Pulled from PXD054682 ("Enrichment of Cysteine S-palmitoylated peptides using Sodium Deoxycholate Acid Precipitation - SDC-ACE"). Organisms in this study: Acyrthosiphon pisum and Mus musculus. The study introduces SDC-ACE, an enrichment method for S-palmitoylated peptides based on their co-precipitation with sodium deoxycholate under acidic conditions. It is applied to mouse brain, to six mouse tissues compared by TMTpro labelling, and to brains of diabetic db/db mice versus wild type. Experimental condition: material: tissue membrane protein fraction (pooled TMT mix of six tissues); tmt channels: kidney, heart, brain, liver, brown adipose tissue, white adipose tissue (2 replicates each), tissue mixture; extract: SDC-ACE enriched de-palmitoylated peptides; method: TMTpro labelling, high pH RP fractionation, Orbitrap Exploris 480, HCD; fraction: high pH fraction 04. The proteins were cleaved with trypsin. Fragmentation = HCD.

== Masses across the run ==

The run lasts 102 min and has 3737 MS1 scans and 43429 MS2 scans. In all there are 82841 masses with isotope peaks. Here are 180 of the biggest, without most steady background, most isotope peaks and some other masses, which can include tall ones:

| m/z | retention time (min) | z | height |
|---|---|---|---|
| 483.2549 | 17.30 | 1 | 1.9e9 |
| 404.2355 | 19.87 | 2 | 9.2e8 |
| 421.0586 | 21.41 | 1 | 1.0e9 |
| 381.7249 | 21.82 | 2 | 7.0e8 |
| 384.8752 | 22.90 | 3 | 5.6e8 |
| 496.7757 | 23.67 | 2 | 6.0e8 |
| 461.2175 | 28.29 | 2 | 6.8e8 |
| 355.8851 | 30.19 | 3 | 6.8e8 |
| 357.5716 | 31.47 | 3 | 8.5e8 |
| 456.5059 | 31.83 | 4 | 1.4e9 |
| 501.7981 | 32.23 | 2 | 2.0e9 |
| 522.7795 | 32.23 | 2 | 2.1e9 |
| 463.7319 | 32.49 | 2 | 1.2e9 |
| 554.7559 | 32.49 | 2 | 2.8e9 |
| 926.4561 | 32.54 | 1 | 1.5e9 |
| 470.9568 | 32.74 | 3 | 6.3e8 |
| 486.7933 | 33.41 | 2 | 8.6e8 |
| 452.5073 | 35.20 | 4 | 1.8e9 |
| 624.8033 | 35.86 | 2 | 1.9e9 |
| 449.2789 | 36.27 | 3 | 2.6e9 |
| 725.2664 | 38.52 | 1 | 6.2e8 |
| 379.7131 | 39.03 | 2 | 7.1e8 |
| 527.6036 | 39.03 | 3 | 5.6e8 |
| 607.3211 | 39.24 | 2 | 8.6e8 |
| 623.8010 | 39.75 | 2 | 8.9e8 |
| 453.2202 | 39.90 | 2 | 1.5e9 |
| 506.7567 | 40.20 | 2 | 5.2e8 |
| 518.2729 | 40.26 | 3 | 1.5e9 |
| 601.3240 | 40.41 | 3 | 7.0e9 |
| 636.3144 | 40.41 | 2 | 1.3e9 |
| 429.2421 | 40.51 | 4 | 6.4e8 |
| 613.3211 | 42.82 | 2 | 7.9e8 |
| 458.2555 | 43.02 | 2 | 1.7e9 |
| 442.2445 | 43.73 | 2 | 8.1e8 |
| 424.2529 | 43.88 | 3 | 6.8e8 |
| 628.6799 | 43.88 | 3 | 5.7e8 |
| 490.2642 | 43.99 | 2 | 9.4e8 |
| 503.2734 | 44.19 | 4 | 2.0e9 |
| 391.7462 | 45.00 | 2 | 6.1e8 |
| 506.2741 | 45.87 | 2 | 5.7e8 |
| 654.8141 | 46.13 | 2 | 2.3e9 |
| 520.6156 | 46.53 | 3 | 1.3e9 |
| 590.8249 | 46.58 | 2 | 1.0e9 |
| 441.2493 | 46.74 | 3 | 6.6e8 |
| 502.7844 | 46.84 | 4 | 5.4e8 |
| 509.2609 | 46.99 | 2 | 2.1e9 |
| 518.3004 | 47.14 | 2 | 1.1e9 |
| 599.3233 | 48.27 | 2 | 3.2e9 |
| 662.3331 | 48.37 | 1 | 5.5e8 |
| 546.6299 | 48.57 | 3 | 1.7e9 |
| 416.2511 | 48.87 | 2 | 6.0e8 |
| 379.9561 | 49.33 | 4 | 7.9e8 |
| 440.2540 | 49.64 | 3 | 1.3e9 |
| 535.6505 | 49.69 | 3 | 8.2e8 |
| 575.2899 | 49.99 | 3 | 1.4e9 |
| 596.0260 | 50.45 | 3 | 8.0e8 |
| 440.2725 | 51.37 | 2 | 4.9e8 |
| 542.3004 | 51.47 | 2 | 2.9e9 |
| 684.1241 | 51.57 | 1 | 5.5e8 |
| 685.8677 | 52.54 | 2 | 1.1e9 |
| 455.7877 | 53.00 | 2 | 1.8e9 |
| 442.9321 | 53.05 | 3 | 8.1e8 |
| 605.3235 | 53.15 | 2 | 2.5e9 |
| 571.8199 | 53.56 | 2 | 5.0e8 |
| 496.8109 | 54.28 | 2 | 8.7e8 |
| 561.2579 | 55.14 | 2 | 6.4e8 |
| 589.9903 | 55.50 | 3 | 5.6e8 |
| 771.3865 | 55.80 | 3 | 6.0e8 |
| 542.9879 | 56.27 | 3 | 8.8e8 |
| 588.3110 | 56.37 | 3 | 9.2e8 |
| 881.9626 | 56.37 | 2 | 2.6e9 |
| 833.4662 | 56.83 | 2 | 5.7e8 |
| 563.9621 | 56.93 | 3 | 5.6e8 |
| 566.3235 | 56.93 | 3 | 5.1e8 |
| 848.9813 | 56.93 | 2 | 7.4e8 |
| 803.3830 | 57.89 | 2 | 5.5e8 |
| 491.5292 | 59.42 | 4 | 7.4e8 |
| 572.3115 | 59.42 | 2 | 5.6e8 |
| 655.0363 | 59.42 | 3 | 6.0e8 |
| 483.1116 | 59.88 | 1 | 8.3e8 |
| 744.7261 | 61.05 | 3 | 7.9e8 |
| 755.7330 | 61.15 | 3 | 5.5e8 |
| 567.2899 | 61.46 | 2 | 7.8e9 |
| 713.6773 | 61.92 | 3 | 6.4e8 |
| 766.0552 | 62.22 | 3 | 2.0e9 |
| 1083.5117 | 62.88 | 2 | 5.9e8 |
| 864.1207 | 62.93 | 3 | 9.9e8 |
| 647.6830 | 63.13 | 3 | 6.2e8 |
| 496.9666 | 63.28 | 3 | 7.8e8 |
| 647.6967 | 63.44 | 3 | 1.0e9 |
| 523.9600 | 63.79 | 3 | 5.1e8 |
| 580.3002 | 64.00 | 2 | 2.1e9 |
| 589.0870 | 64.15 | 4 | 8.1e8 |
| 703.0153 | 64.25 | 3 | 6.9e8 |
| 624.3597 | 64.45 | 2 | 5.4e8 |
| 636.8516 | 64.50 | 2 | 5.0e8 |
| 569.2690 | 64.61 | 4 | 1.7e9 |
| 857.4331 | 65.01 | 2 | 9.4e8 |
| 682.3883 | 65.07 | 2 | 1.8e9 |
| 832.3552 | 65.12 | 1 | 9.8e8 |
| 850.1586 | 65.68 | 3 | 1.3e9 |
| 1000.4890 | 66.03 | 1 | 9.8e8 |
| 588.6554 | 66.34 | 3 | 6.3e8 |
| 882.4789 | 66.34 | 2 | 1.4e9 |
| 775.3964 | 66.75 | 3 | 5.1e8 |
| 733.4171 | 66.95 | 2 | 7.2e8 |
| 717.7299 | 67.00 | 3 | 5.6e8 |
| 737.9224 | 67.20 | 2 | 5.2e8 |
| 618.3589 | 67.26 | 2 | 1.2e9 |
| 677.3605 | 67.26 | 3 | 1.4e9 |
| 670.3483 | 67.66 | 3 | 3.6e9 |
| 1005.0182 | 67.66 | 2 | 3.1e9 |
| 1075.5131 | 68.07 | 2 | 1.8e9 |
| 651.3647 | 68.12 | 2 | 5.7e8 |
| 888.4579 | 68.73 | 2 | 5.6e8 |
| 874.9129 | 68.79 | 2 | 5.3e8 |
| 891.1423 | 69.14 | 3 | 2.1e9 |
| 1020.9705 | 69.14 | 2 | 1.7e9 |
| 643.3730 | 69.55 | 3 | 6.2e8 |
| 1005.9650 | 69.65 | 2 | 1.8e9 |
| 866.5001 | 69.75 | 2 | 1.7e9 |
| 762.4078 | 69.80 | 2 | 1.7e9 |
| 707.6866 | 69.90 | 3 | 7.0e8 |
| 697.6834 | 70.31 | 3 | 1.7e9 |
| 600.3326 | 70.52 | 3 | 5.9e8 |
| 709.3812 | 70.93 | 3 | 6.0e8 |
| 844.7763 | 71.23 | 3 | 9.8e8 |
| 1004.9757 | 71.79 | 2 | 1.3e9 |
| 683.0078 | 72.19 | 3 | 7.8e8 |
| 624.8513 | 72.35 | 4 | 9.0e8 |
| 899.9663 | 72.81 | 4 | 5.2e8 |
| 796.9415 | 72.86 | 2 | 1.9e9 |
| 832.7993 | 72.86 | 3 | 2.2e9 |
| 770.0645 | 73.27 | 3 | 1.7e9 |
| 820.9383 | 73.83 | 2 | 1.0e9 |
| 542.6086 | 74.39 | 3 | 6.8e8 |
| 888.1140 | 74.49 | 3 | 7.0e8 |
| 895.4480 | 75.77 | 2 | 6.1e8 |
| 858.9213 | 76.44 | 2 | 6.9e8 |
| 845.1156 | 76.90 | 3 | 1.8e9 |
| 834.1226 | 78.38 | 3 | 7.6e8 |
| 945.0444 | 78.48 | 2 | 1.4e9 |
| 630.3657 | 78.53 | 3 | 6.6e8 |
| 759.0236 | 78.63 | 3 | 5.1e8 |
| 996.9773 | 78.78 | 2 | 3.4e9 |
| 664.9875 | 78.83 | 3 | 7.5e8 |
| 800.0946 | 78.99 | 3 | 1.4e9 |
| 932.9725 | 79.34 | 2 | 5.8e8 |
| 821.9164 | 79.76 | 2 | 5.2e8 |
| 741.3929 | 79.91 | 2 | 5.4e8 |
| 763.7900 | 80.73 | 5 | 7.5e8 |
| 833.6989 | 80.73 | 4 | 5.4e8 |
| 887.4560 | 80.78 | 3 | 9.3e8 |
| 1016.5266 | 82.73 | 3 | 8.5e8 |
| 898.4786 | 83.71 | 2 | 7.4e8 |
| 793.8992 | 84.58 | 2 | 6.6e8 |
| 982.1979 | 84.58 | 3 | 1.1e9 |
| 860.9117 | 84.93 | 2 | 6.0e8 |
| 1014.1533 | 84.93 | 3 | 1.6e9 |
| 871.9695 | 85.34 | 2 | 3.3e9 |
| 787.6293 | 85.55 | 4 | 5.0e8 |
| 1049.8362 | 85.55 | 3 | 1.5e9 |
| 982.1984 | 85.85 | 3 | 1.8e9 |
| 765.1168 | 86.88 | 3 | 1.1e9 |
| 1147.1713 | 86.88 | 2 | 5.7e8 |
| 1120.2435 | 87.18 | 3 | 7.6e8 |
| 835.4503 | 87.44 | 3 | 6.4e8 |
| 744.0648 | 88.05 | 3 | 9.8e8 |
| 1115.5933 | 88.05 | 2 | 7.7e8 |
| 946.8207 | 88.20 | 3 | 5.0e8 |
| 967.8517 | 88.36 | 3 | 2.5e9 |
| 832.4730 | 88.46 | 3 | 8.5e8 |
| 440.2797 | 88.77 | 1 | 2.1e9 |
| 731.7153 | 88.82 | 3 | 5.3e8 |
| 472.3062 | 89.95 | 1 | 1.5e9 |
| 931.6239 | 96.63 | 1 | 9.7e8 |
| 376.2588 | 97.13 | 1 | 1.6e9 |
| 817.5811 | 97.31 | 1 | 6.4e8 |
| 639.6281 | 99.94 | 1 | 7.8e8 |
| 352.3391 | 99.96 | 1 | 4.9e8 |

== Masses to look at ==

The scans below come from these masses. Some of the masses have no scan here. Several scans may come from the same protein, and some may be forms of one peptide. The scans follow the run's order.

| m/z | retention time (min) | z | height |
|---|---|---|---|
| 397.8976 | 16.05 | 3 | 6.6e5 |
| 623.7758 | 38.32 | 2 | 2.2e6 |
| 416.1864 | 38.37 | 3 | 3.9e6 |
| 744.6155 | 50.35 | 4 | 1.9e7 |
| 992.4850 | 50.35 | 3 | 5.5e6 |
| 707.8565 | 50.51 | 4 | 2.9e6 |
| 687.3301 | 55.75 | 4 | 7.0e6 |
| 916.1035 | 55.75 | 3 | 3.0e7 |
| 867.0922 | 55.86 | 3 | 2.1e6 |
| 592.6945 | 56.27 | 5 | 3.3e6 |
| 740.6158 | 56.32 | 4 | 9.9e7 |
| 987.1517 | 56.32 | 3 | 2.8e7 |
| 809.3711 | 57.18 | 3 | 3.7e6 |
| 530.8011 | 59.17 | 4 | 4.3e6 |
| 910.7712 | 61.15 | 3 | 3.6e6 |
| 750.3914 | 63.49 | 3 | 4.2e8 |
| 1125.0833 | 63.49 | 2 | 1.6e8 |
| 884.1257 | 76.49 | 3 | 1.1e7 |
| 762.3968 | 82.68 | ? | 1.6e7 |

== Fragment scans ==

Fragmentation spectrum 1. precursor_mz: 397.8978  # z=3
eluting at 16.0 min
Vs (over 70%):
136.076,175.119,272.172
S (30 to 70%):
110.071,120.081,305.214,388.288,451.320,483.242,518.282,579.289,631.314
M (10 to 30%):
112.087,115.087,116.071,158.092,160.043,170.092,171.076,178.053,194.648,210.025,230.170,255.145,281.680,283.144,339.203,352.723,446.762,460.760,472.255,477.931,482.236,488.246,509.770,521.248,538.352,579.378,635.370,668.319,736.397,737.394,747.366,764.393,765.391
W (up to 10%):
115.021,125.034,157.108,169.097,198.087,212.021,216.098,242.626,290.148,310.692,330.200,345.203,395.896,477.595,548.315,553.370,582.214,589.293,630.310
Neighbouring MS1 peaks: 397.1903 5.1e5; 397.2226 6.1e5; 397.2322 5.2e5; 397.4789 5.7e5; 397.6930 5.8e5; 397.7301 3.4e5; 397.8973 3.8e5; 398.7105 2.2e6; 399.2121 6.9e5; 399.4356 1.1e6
Top hit: RK[TMTpro]DSEPR, fairly confident
Protein: Receptor-type tyrosine-protein phosphatase S (Ptprs, B0V2N1)
Fragment assignments: 112.087 -> R-NH3 immonium; 157.108 -> y1-H2O; 158.092 -> y1-NH3; 175.119 -> y1; 255.145 -> y2-NH3; 272.172 -> y2; 305.214 -> tag ion; 352.723 -> b3²⁺; 460.760 -> b5²⁺; 488.246 -> y4; 635.370 -> int K[TMTpro]DS

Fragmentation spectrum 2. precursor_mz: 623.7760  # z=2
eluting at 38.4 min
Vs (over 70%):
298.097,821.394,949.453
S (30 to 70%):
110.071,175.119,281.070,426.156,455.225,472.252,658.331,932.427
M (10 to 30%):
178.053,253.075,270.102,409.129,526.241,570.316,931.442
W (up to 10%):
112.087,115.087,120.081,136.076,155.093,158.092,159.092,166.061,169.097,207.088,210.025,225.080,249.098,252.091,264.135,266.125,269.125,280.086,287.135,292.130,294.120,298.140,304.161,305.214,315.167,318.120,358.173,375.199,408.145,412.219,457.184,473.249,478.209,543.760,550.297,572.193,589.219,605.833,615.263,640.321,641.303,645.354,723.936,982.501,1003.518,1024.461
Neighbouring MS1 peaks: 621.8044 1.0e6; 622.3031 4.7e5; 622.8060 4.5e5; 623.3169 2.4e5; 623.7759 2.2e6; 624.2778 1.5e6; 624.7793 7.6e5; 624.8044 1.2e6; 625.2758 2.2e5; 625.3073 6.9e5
Top hit: C[Carbamidomethyl]HQYWPAER, confident
Protein: Receptor-type tyrosine-protein phosphatase S (Ptprs, B0V2N1) (or a close relative)
Fragment assignments: 110.071 -> H immonium; 112.087 -> R-NH3 immonium; 136.076 -> Y immonium; 158.092 -> y1-NH3; 159.092 -> W immonium; 169.097 -> int PA; 175.119 -> y1; 264.135 -> int QY-CO; 266.125 -> int HQ; 270.102 -> a2; 280.086 -> b2-H2O; 287.135 -> y2-NH3; 292.130 -> int QY; 298.097 -> b2; 298.140 -> int PAE; 304.161 -> y2; 358.173 -> y3-NH3; 375.199 -> y3; 408.145 -> b3-H2O; 409.129 -> b3-NH3; 426.156 -> b3; 455.225 -> y4-NH3; 472.252 -> y4; 478.209 -> int QYW; 543.760 -> y8²⁺; 572.193 -> b4-NH3; 589.219 -> b4; 615.263 -> precursor-NH3²⁺; 640.321 -> y5-H2O; 641.303 -> y5-NH3; 658.331 -> y5; 821.394 -> y6; 931.442 -> y7-H2O; 932.427 -> y7-NH3; 949.453 -> y7

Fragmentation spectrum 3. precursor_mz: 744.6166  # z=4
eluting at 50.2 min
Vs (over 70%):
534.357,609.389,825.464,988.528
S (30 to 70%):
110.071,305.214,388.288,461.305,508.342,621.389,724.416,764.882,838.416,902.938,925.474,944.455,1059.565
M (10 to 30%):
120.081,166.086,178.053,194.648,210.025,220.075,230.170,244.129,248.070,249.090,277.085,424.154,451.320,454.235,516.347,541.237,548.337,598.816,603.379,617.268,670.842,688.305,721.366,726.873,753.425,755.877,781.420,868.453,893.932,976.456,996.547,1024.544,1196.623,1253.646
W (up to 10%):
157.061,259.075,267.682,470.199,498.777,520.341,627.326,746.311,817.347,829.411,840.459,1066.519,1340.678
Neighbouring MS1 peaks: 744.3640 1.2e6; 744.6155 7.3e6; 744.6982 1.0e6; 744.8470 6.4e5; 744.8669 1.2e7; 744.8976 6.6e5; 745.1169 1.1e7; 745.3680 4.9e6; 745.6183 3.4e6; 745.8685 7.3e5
Top hit: TK[TMTpro]SC[Carbamidomethyl]SGVM[Oxidation]EFSTSGHAYTDTGK[TMTpro], confident
Protein: a variant or close relative of Non-selective voltage-gated ion channel VDAC3 (Vdac3, Q60931)
Fragment assignments: 110.071 -> H immonium; 120.081 -> F immonium; 220.075 -> int SC[Carbamidomethyl]-CO; 244.129 -> int SGV; 248.070 -> int SC[Carbamidomethyl]; 249.090 -> int M[Oxidation]E-CO; 259.075 -> int M[Oxidation]E-H2O; 267.682 -> b2²⁺; 277.085 -> int M[Oxidation]E; 305.214 -> tag ion; 424.154 -> int M[Oxidation]EF; 451.320 -> y1; 454.235 -> b6-H2O²⁺; 508.342 -> y2; 516.347 -> b2-H2O; 520.341 -> int K[TMTpro]S; 534.357 -> b2; 598.816 -> y8²⁺; 603.379 -> b3-H2O; 609.389 -> y3; 621.389 -> b3; 627.326 -> y9²⁺; 670.842 -> y10²⁺; 721.366 -> y11²⁺; 724.416 -> y4; 753.425 -> a4; 755.877 -> y12-H2O²⁺; 764.882 -> y12²⁺; 781.420 -> b4; 825.464 -> y5; 829.411 -> y13-H2O²⁺; 838.416 -> y13²⁺; 840.459 -> a5; 868.453 -> b5; 893.932 -> y14-H2O²⁺; 902.938 -> y14²⁺; 925.474 -> b6; 944.455 -> y15-CH4SO²⁺; 976.456 -> y15²⁺; 988.528 -> y6; 996.547 -> a7; 1024.544 -> b7; 1059.565 -> y7; 1196.623 -> y8; 1253.646 -> y9; 1340.678 -> y10

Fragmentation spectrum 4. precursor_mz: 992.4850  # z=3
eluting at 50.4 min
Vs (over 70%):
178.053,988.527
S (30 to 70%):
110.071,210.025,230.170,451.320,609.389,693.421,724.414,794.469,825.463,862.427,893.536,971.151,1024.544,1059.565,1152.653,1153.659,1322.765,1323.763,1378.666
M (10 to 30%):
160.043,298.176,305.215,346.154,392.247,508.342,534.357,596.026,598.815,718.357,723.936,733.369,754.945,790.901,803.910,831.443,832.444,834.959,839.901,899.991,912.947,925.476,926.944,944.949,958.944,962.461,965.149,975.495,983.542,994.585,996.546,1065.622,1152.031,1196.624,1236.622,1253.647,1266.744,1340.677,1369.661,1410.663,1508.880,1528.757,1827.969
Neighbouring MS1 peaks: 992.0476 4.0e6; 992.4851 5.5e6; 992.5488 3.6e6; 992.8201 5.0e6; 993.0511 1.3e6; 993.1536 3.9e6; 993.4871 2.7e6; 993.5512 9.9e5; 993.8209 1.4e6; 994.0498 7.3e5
The same neutral mass as scan 3, at another charge and at about the same time. The peaks in common include scan 3's y4, y5, y6, y7, y8, y8²⁺, y9 and y10.
Top hit: TK[TMTpro]SC[Carbamidomethyl]SGVM[Oxidation]EFSTSGHAYTDTGK[TMTpro], confident
Protein: a variant or close relative of Non-selective voltage-gated ion channel VDAC3 (Vdac3, Q60931)
Fragment assignments: 110.071 -> H immonium; 305.215 -> tag ion; 451.320 -> y1; 508.342 -> y2; 534.357 -> b2; 598.815 -> y8²⁺; 609.389 -> y3; 724.414 -> y4; 825.463 -> y5; 925.476 -> b6; 958.944 -> b15²⁺; 971.151 -> precursor-CH4SO³⁺; 988.527 -> y6; 996.546 -> a7; 1024.544 -> b7; 1059.565 -> y7; 1196.624 -> y8; 1236.622 -> y9-NH3; 1253.647 -> y9; 1340.677 -> y10; 1528.757 -> y12

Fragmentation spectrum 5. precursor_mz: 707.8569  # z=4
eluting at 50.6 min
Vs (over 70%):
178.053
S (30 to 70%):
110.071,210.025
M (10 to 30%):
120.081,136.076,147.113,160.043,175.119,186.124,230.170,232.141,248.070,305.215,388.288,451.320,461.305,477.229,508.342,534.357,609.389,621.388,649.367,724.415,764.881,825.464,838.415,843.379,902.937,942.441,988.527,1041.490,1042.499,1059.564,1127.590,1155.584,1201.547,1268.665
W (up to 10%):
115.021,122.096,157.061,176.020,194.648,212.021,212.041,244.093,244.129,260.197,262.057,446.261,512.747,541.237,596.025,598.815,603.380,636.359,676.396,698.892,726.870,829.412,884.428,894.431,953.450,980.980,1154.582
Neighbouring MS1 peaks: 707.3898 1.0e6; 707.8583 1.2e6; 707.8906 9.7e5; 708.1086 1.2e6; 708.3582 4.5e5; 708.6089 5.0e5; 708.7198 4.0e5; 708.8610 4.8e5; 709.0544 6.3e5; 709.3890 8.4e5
Top hit: TK[TMTpro]SC[Carbamidomethyl]SGVEFSTSGHAYTDTGK[TMTpro], confident
Protein: Non-selective voltage-gated ion channel VDAC3 (Vdac3, Q60931)
Fragment assignments: 110.071 -> H immonium; 120.081 -> F immonium; 136.076 -> Y immonium; 244.129 -> int SGV; 305.215 -> tag ion; 451.320 -> y1; 508.342 -> y2; 534.357 -> b2; 598.815 -> y8²⁺; 603.380 -> b3-H2O; 609.389 -> y3; 621.388 -> b3; 724.415 -> y4; 764.881 -> y12²⁺; 825.464 -> y5; 829.412 -> y13-H2O²⁺; 838.415 -> y13²⁺; 894.431 -> y14-NH3²⁺; 902.937 -> y14²⁺; 980.980 -> y16²⁺; 988.527 -> y6; 1059.564 -> y7

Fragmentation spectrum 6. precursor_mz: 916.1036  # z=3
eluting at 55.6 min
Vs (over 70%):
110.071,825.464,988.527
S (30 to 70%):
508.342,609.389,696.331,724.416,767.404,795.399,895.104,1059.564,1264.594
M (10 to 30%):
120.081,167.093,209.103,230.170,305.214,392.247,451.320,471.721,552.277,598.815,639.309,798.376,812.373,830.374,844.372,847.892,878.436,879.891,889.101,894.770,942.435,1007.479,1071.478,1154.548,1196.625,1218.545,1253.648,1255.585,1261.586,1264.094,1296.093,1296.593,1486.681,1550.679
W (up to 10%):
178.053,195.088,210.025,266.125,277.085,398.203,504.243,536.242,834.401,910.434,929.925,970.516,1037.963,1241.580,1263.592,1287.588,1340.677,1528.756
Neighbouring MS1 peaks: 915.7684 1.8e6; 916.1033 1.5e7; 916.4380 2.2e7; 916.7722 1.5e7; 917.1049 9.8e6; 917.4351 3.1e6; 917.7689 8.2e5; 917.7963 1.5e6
Against scan 4, this peptide measures about 229.14 Da lighter. Shared peaks include that scan's y5, y6, y7, y8, y8²⁺, y9, y10 and y12. Shifted by that mass, divided by the ion's charge: that scan's b6 to 696.331 (b4 here), b7 to 795.399 (b5 here), b15²⁺ to 844.372 (b13²⁺ here).
Top hit: [TMTpro]-SC[Carbamidomethyl]SGVM[Oxidation]EFSTSGHAYTDTGK[TMTpro], confident
Protein: a variant or close relative of Non-selective voltage-gated ion channel VDAC3 (Vdac3, Q60931)
Fragment assignments: 110.071 -> H immonium; 120.081 -> F immonium; 167.093 -> int GH-CO; 195.088 -> int GH; 209.103 -> int HA; 266.125 -> int GHA; 277.085 -> int M[Oxidation]E; 305.214 -> tag ion; 392.247 -> b1; 451.320 -> y1; 508.342 -> y2; 552.277 -> b2; 598.815 -> y8²⁺; 609.389 -> y3; 639.309 -> b3; 696.331 -> b4; 724.416 -> y4; 767.404 -> a5; 795.399 -> b5; 825.464 -> y5; 844.372 -> b13²⁺; 878.436 -> b6-CH4SO; 879.891 -> b14²⁺; 894.770 -> precursor-CH4SO³⁺; 895.104 -> precursor-CH4SO³⁺+i; 910.434 -> precursor-NH3³⁺; 942.435 -> b6; 970.516 -> y6-H2O; 988.527 -> y6; 1007.479 -> b7-CH4SO; 1059.564 -> y7; 1071.478 -> b7; 1154.548 -> b8-CH4SO; 1196.625 -> y8; 1218.545 -> b8; 1241.580 -> b9-CH4SO; 1253.648 -> y9; 1340.677 -> y10; 1486.681 -> b12-CH4SO; 1528.756 -> y12; 1550.679 -> b12

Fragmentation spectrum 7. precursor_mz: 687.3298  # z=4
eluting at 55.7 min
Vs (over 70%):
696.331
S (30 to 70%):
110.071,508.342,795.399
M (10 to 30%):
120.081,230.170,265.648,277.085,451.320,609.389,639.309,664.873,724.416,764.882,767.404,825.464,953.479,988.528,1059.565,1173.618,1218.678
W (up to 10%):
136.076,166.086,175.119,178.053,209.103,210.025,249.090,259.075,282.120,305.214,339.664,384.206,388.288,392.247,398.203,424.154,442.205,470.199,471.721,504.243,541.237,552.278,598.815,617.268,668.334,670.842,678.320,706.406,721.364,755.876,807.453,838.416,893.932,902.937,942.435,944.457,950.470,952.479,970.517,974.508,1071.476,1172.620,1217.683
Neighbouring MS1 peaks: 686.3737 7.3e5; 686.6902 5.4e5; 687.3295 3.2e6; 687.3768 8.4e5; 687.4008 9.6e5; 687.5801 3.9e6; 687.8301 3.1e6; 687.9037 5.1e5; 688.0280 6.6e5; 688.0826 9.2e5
The same neutral mass as scan 6, in a different charge state and at about the same time. The peaks in common include that scan's y1, y2, y3, y4, y5, y6, y7 and y8²⁺.
Top hit: [TMTpro]-SC[Carbamidomethyl]SGVM[Oxidation]EFSTSGHAYTDTGK[TMTpro], confident
Protein: a variant or close relative of Non-selective voltage-gated ion channel VDAC3 (Vdac3, Q60931)
Fragment assignments: 110.071 -> H immonium; 120.081 -> F immonium; 136.076 -> Y immonium; 209.103 -> int HA; 249.090 -> int M[Oxidation]E-CO; 259.075 -> int M[Oxidation]E-H2O; 277.085 -> int M[Oxidation]E; 282.120 -> int SGH; 305.214 -> tag ion; 392.247 -> b1; 424.154 -> int M[Oxidation]EF; 451.320 -> y1; 508.342 -> y2; 552.278 -> b2; 598.815 -> y8²⁺; 609.389 -> y3; 639.309 -> b3; 668.334 -> a4; 670.842 -> y10²⁺; 678.320 -> b4-H2O; 696.331 -> b4; 706.406 -> y4-H2O; 721.364 -> y11²⁺; 724.416 -> y4; 755.876 -> y12-H2O²⁺; 764.882 -> y12²⁺; 767.404 -> a5; 795.399 -> b5; 807.453 -> y5-H2O; 825.464 -> y5; 838.416 -> y13²⁺; 893.932 -> y14-H2O²⁺; 902.937 -> y14²⁺; 942.435 -> b6; 970.517 -> y6-H2O; 988.528 -> y6; 1059.565 -> y7; 1071.476 -> b7

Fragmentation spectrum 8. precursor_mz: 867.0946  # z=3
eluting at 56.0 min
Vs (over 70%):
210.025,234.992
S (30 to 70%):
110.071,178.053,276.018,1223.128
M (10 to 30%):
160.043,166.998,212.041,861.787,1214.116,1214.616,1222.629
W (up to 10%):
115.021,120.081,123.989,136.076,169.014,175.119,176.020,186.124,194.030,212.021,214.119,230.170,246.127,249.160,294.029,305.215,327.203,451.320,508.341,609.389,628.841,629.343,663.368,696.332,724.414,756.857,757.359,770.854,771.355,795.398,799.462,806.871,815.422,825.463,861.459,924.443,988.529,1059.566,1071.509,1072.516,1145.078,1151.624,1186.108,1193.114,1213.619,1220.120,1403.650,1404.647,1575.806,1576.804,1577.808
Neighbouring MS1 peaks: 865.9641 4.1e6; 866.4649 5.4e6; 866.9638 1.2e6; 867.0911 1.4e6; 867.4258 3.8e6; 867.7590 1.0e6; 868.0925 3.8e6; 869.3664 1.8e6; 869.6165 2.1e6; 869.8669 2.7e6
Against scan 5, the neutral mass is about 229.14 Da lighter. Recurring here: scan 5's y1, y2, y3, y4, y5, y6 and y7.
Top hit: [TMTpro]-SC[Carbamidomethyl]SGVEFSTSGHAYTDTGK[TMTpro], confident
Protein: Non-selective voltage-gated ion channel VDAC3 (Vdac3, Q60931)
Fragment assignments: 110.071 -> H immonium; 120.081 -> F immonium; 136.076 -> Y immonium; 305.215 -> tag ion; 451.320 -> y1; 508.341 -> y2; 609.389 -> y3; 696.332 -> b4; 724.414 -> y4; 770.854 -> b12²⁺; 771.355 -> b12²⁺+i; 795.398 -> b5; 825.463 -> y5; 924.443 -> b6; 988.529 -> y6; 1059.566 -> y7; 1071.509 -> b7; 1072.516 -> b7+i; 1403.650 -> b11; 1404.647 -> b11+i

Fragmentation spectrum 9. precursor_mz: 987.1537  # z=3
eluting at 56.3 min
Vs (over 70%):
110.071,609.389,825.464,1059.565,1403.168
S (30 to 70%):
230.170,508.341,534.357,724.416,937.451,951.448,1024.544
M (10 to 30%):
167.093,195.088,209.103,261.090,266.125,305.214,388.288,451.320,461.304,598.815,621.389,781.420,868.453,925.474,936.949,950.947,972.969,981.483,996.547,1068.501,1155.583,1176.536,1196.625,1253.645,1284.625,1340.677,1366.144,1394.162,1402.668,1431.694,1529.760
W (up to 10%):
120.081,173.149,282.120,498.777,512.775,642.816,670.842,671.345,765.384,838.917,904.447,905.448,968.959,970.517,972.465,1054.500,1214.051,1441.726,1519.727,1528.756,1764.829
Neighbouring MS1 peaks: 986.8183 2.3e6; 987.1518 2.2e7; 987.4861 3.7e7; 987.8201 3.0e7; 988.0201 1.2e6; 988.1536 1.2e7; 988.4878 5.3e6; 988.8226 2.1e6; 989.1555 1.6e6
Against scan 4, this peptide measures about 15.99 Da lighter. Recurring here: scan 4's y4, y5, y7, y8, y8²⁺, y9, y10 and y12. Shifted by that mass, divided by the ion's charge: scan 4's b15²⁺ to 950.947.
Top hit: TK[TMTpro]SC[Carbamidomethyl]SGVMEFSTSGHAYTDTGK[TMTpro], fairly confident; else K[TMTpro]TSC[Carbamidomethyl]SGVMEFSTSGHAYTDTGK[TMTpro], doubtful
Two adjacent residues could be the other way round.
Protein: a variant or close relative of Non-selective voltage-gated ion channel VDAC3 (Vdac3, Q60931)
Fragment assignments (top candidate): 110.071 -> H immonium; 120.081 -> F immonium; 167.093 -> int GH-CO; 195.088 -> int GH; 209.103 -> int HA; 261.090 -> int ME; 266.125 -> int GHA; 282.120 -> int SGH; 305.214 -> tag ion; 451.320 -> y1; 508.341 -> y2; 512.775 -> b7²⁺; 534.357 -> b2; 598.815 -> y8²⁺; 609.389 -> y3; 621.389 -> b3; 642.816 -> b9²⁺; 670.842 -> y10²⁺; 671.345 -> y10²⁺+i; 724.416 -> y4; 781.420 -> b4; 825.464 -> y5; 868.453 -> b5; 925.474 -> b6; 950.947 -> b15²⁺; 951.448 -> b15²⁺+i; 970.517 -> y6-H2O; 981.483 -> precursor-NH3³⁺; 996.547 -> a7; 1024.544 -> b7; 1059.565 -> y7; 1155.583 -> b8; 1196.625 -> y8; 1253.645 -> y9; 1284.625 -> b9; 1340.677 -> y10; 1431.694 -> b10; 1441.726 -> y11; 1528.756 -> y12; 1529.760 -> y12+i

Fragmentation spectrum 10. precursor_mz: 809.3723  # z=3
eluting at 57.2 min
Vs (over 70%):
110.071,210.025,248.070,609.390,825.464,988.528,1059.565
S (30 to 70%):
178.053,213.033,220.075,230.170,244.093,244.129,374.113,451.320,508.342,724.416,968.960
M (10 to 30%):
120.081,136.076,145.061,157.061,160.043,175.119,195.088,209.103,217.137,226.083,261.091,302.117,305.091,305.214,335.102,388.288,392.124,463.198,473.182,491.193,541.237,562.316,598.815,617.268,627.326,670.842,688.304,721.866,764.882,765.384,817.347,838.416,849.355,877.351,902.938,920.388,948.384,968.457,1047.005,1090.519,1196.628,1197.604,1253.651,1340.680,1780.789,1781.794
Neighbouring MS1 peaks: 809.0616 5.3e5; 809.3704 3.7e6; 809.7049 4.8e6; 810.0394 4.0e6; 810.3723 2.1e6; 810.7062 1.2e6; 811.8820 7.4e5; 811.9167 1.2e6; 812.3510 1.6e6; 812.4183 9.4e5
Against scan 6, this peptide measures about 320.19 Da lighter. The peaks in common include scan 6's y4, y5, y6, y7, y8, y8²⁺, y9 and y10.
Top hit: SC[Carbamidomethyl]SGVMEFSTSGHAYTDTGK[TMTpro], confident
Protein: a variant or close relative of Non-selective voltage-gated ion channel VDAC3 (Vdac3, Q60931)
Fragment assignments: 110.071 -> H immonium; 120.081 -> F immonium; 136.076 -> Y immonium; 145.061 -> int SG; 195.088 -> int GH; 209.103 -> int HA; 220.075 -> a2; 244.129 -> int SGV; 248.070 -> b2; 261.091 -> int ME; 305.091 -> int C[Carbamidomethyl]SG; 305.214 -> tag ion; 335.102 -> b3; 374.113 -> b4-H2O; 392.124 -> b4; 451.320 -> y1; 463.198 -> a5; 473.182 -> b5-H2O; 491.193 -> b5; 508.342 -> y2; 598.815 -> y8²⁺; 609.390 -> y3; 627.326 -> y9²⁺; 670.842 -> y10²⁺; 724.416 -> y4; 764.882 -> y12²⁺; 765.384 -> y12²⁺+i; 825.464 -> y5; 838.416 -> y13²⁺; 902.938 -> y14²⁺; 968.457 -> y15²⁺; 968.960 -> y15²⁺+i; 988.528 -> y6; 1059.565 -> y7; 1196.628 -> y8; 1253.651 -> y9; 1340.680 -> y10

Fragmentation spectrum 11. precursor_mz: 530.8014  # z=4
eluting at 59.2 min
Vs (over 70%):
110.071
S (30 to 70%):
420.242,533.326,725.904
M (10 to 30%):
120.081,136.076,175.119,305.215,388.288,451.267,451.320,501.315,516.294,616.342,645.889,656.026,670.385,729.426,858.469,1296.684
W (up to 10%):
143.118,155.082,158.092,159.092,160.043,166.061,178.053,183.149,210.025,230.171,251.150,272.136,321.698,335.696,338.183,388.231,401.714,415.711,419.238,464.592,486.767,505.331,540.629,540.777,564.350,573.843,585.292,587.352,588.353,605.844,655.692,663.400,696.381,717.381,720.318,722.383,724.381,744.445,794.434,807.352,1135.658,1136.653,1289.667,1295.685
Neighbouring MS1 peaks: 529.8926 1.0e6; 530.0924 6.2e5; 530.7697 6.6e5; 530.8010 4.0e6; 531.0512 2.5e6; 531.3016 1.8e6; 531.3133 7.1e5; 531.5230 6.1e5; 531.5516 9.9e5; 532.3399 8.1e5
Top hit: [TMTpro]-DIHC[Carbamidomethyl]K[TMTpro]EIDLVNR, confident
Protein: Caveolin-3 (Cav3, P51637)
Fragment assignments: 110.071 -> H immonium; 158.092 -> y1-NH3; 175.119 -> y1; 251.150 -> int IH; 272.136 -> y2-NH3; 305.215 -> tag ion; 335.696 -> b3²⁺; 388.231 -> y3; 415.711 -> b4²⁺; 420.242 -> b1; 464.592 -> b6³⁺; 501.315 -> y4; 505.331 -> a2; 533.326 -> b2; 540.629 -> b8³⁺; 616.342 -> y5; 645.889 -> y8²⁺; 670.385 -> b3; 696.381 -> b6²⁺; 722.383 -> int C[Carbamidomethyl]K[TMTpro]E; 725.904 -> y9²⁺; 729.426 -> y6; 794.434 -> y10²⁺; 858.469 -> y7

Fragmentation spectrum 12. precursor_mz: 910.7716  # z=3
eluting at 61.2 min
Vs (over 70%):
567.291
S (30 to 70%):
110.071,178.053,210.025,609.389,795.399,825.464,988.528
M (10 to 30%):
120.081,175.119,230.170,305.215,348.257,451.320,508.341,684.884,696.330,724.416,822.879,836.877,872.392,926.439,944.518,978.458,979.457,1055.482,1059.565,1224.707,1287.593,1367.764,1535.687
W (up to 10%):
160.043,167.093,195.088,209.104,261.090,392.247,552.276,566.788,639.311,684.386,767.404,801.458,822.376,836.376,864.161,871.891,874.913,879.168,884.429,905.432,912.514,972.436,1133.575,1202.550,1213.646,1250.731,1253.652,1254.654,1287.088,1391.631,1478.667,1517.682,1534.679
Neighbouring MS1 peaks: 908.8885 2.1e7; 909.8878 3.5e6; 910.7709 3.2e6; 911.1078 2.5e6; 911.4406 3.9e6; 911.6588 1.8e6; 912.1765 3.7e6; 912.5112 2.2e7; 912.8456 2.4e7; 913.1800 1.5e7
Against scan 10, this peptide measures about 304.20 Da heavier. Shared peaks include scan 10's y1, y2, y3, y4, y5, y6, y7 and y9. Moved by the same mass: that scan's b2 to 552.276, b3 to 639.311, b4 to 696.330, b5 to 795.399.
Top hit: [TMTpro]-SC[Carbamidomethyl]SGVMEFSTSGHAYTDTGK[TMTpro], confident
Protein: a variant or close relative of Non-selective voltage-gated ion channel VDAC3 (Vdac3, Q60931)
Fragment assignments: 110.071 -> H immonium; 120.081 -> F immonium; 167.093 -> int GH-CO; 195.088 -> int GH; 209.104 -> int HA; 261.090 -> int ME; 305.215 -> tag ion; 392.247 -> b1; 451.320 -> y1; 508.341 -> y2; 552.276 -> b2; 609.389 -> y3; 639.311 -> b3; 696.330 -> b4; 724.416 -> y4; 767.404 -> a5; 795.399 -> b5; 825.464 -> y5; 836.376 -> b13²⁺; 871.891 -> b14²⁺; 926.439 -> b6; 988.528 -> y6; 1055.482 -> b7; 1059.565 -> y7; 1202.550 -> b8; 1253.652 -> y9; 1254.654 -> y9+i; 1534.679 -> b12

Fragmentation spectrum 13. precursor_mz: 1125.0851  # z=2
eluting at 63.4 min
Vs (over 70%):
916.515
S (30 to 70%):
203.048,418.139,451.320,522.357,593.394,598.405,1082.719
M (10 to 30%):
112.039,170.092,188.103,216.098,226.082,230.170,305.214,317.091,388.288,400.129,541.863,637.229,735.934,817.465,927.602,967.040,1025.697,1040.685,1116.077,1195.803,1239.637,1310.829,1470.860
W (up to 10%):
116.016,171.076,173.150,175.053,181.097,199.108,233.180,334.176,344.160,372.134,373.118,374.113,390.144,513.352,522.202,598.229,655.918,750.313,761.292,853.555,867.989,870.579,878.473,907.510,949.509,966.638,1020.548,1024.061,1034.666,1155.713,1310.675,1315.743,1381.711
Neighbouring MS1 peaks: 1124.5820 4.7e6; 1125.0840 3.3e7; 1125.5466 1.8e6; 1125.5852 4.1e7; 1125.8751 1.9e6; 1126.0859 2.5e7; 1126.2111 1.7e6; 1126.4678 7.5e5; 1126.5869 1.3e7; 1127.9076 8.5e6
Top hit: [Acetyl]-C[Carbamidomethyl]NTPTYC[Carbamidomethyl]DLGK[TMTpro]AAK[TMTpro], confident
Protein: Non-selective voltage-gated ion channel VDAC3 (Vdac3, Q60931)
Fragment assignments: 175.053 -> a1; 181.097 -> int TP-H2O; 188.103 -> int NT-CO; 199.108 -> int TP; 203.048 -> b1; 216.098 -> int NT; 305.214 -> tag ion; 317.091 -> b2; 390.144 -> a3; 400.129 -> b3-H2O; 418.139 -> b3; 451.320 -> y1; 522.202 -> int PTYC[Carbamidomethyl]; 522.357 -> y2; 593.394 -> y3; 598.229 -> b5-H2O; 637.229 -> int PTYC[Carbamidomethyl]D; 655.918 -> y7²⁺; 735.934 -> y8²⁺; 750.313 -> int PTYC[Carbamidomethyl]DL; 761.292 -> b6-H2O; 817.465 -> y9²⁺; 867.989 -> y10²⁺; 907.510 -> y11-H2O²⁺; 916.515 -> y11²⁺; 967.040 -> y12²⁺; 1024.061 -> y13²⁺; 1025.697 -> y4; 1082.719 -> y5; 1116.077 -> precursor-H2O²⁺; 1195.803 -> y6; 1310.829 -> y7; 1470.860 -> y8

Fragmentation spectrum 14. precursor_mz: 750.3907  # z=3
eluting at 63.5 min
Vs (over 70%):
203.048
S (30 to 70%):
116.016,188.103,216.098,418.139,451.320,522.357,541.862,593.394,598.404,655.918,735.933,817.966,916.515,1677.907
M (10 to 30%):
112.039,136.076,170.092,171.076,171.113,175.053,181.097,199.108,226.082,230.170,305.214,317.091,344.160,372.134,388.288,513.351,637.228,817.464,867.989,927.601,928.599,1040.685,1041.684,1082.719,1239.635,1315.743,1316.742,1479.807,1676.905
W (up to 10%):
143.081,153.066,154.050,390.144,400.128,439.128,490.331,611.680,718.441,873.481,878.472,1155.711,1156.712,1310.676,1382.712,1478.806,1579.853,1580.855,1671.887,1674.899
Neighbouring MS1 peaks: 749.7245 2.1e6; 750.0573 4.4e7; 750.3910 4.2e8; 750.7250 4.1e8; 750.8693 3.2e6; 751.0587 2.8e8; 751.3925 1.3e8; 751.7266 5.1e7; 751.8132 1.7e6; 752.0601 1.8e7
The same neutral mass as scan 13, in a different charge state and at about the same time. Recurring here: scan 13's y2, y3, y5, y7²⁺, y8²⁺, y9²⁺, y10²⁺ and y11²⁺.
Top hit: [Acetyl]-C[Carbamidomethyl]NTPTYC[Carbamidomethyl]DLGK[TMTpro]AAK[TMTpro], confident
Protein: Non-selective voltage-gated ion channel VDAC3 (Vdac3, Q60931)
Fragment assignments: 136.076 -> Y immonium; 143.081 -> int AA; 171.113 -> int LG; 175.053 -> a1; 181.097 -> int TP-H2O; 188.103 -> int NT-CO; 199.108 -> int TP; 203.048 -> b1; 216.098 -> int NT; 305.214 -> tag ion; 317.091 -> b2; 390.144 -> a3; 400.128 -> b3-H2O; 418.139 -> b3; 439.128 -> int YC[Carbamidomethyl]D; 451.320 -> y1; 490.331 -> int GK[TMTpro]; 513.351 -> y4²⁺; 522.357 -> y2; 541.862 -> y5²⁺; 593.394 -> y3; 598.404 -> y6²⁺; 637.228 -> int PTYC[Carbamidomethyl]D; 655.918 -> y7²⁺; 718.441 -> int DLGK[TMTpro]; 735.933 -> y8²⁺; 817.464 -> y9²⁺; 817.966 -> y9²⁺+i; 867.989 -> y10²⁺; 916.515 -> y11²⁺; 1082.719 -> y5

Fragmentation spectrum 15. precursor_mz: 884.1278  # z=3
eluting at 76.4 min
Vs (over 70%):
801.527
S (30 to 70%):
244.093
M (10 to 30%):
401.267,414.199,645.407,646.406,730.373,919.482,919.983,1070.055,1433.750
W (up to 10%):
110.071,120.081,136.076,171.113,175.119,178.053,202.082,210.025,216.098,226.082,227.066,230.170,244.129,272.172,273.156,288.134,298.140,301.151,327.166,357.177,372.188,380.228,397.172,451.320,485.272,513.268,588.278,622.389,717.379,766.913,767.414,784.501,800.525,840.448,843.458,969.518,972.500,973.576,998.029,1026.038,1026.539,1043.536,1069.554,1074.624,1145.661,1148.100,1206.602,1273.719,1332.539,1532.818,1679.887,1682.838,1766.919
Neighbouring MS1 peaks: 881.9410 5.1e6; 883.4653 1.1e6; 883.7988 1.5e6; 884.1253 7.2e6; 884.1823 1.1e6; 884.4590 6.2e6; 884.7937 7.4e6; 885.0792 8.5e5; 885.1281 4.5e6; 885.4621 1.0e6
Top hit: DQIGVSGGVASFVC[Carbamidomethyl]QATGDPK[TMTpro]PR, confident
Protein: Receptor-type tyrosine-protein phosphatase S (Ptprs, B0V2N1)
Fragment assignments: 120.081 -> F immonium; 171.113 -> int IG; 175.119 -> y1; 202.082 -> int SGG; 216.098 -> a2; 226.082 -> b2-H2O; 227.066 -> b2-NH3; 244.093 -> b2; 244.129 -> int GVS; 272.172 -> y2; 301.151 -> int QAT; 357.177 -> b3; 397.172 -> b4-NH3; 401.267 -> y4²⁺; 414.199 -> b4; 485.272 -> a5; 513.268 -> b5; 717.379 -> y10²⁺; 766.913 -> y11²⁺; 767.414 -> y11²⁺+i; 784.501 -> y4-NH3; 801.527 -> y4; 840.448 -> y12²⁺; 919.482 -> y14²⁺; 919.983 -> y14²⁺+i; 973.576 -> y6; 1026.038 -> y17²⁺; 1026.539 -> y17²⁺+i; 1069.554 -> y18²⁺; 1070.055 -> y18²⁺+i; 1074.624 -> y7; 1145.661 -> y8; 1273.719 -> y9; 1433.750 -> y10; 1532.818 -> y11; 1679.887 -> y12; 1766.919 -> y13

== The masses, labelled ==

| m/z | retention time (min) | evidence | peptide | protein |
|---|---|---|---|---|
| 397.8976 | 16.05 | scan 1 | RK[TMTpro]DSEPR | Ptprs |
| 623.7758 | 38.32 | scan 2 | C[Carbamidomethyl]HQYWPAER | Ptprs (or a close relative) |
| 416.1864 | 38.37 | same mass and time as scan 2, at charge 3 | C[Carbamidomethyl]HQYWPAER | Ptprs (or a close relative) |
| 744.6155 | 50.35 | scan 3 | TK[TMTpro]SC[Carbamidomethyl]SGVM[Oxidation]EFSTSGHAYTDTGK[TMTpro] | a variant or close relative of Vdac3 |
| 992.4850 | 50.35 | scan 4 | TK[TMTpro]SC[Carbamidomethyl]SGVM[Oxidation]EFSTSGHAYTDTGK[TMTpro] | a variant or close relative of Vdac3 |
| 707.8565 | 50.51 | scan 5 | TK[TMTpro]SC[Carbamidomethyl]SGVEFSTSGHAYTDTGK[TMTpro] | Vdac3 |
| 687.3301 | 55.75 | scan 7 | [TMTpro]-SC[Carbamidomethyl]SGVM[Oxidation]EFSTSGHAYTDTGK[TMTpro] | a variant or close relative of Vdac3 |
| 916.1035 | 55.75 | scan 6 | [TMTpro]-SC[Carbamidomethyl]SGVM[Oxidation]EFSTSGHAYTDTGK[TMTpro] | a variant or close relative of Vdac3 |
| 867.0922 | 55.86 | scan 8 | [TMTpro]-SC[Carbamidomethyl]SGVEFSTSGHAYTDTGK[TMTpro] | Vdac3 |
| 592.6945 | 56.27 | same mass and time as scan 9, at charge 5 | TK[TMTpro]SC[Carbamidomethyl]SGVMEFSTSGHAYTDTGK[TMTpro] | a variant or close relative of Vdac3 |
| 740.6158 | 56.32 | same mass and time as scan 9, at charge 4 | TK[TMTpro]SC[Carbamidomethyl]SGVMEFSTSGHAYTDTGK[TMTpro] | a variant or close relative of Vdac3 |
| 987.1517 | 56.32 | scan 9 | TK[TMTpro]SC[Carbamidomethyl]SGVMEFSTSGHAYTDTGK[TMTpro] | a variant or close relative of Vdac3 |
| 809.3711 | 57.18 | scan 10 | SC[Carbamidomethyl]SGVMEFSTSGHAYTDTGK[TMTpro] | a variant or close relative of Vdac3 |
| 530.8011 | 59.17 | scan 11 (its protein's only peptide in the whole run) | [TMTpro]-DIHC[Carbamidomethyl]K[TMTpro]EIDLVNR | Cav3 (rests on one peptide) |
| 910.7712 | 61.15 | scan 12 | [TMTpro]-SC[Carbamidomethyl]SGVMEFSTSGHAYTDTGK[TMTpro] | a variant or close relative of Vdac3 |
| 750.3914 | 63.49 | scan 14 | [Acetyl]-C[Carbamidomethyl]NTPTYC[Carbamidomethyl]DLGK[TMTpro]AAK[TMTpro] | Vdac3 |
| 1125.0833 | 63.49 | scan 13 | [Acetyl]-C[Carbamidomethyl]NTPTYC[Carbamidomethyl]DLGK[TMTpro]AAK[TMTpro] | Vdac3 |
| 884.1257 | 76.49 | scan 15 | DQIGVSGGVASFVC[Carbamidomethyl]QATGDPK[TMTpro]PR | Ptprs |
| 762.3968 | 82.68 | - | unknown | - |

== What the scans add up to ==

- Scans 1, 2 and 15: 3 peptides of Receptor-type tyrosine-protein phosphatase S (Ptprs, B0V2N1). These scans cover residues 41-63, 1289-1295 and 1749-1757 of its 1907 residues. 1 of the peptides could also come from a close relative.
- Scans 3, 4, 5, 6, 7, 8, 9, 10, 12, 13 and 14: 5 peptides of Non-selective voltage-gated ion channel VDAC3 (Vdac3, Q60931) or of its close relatives.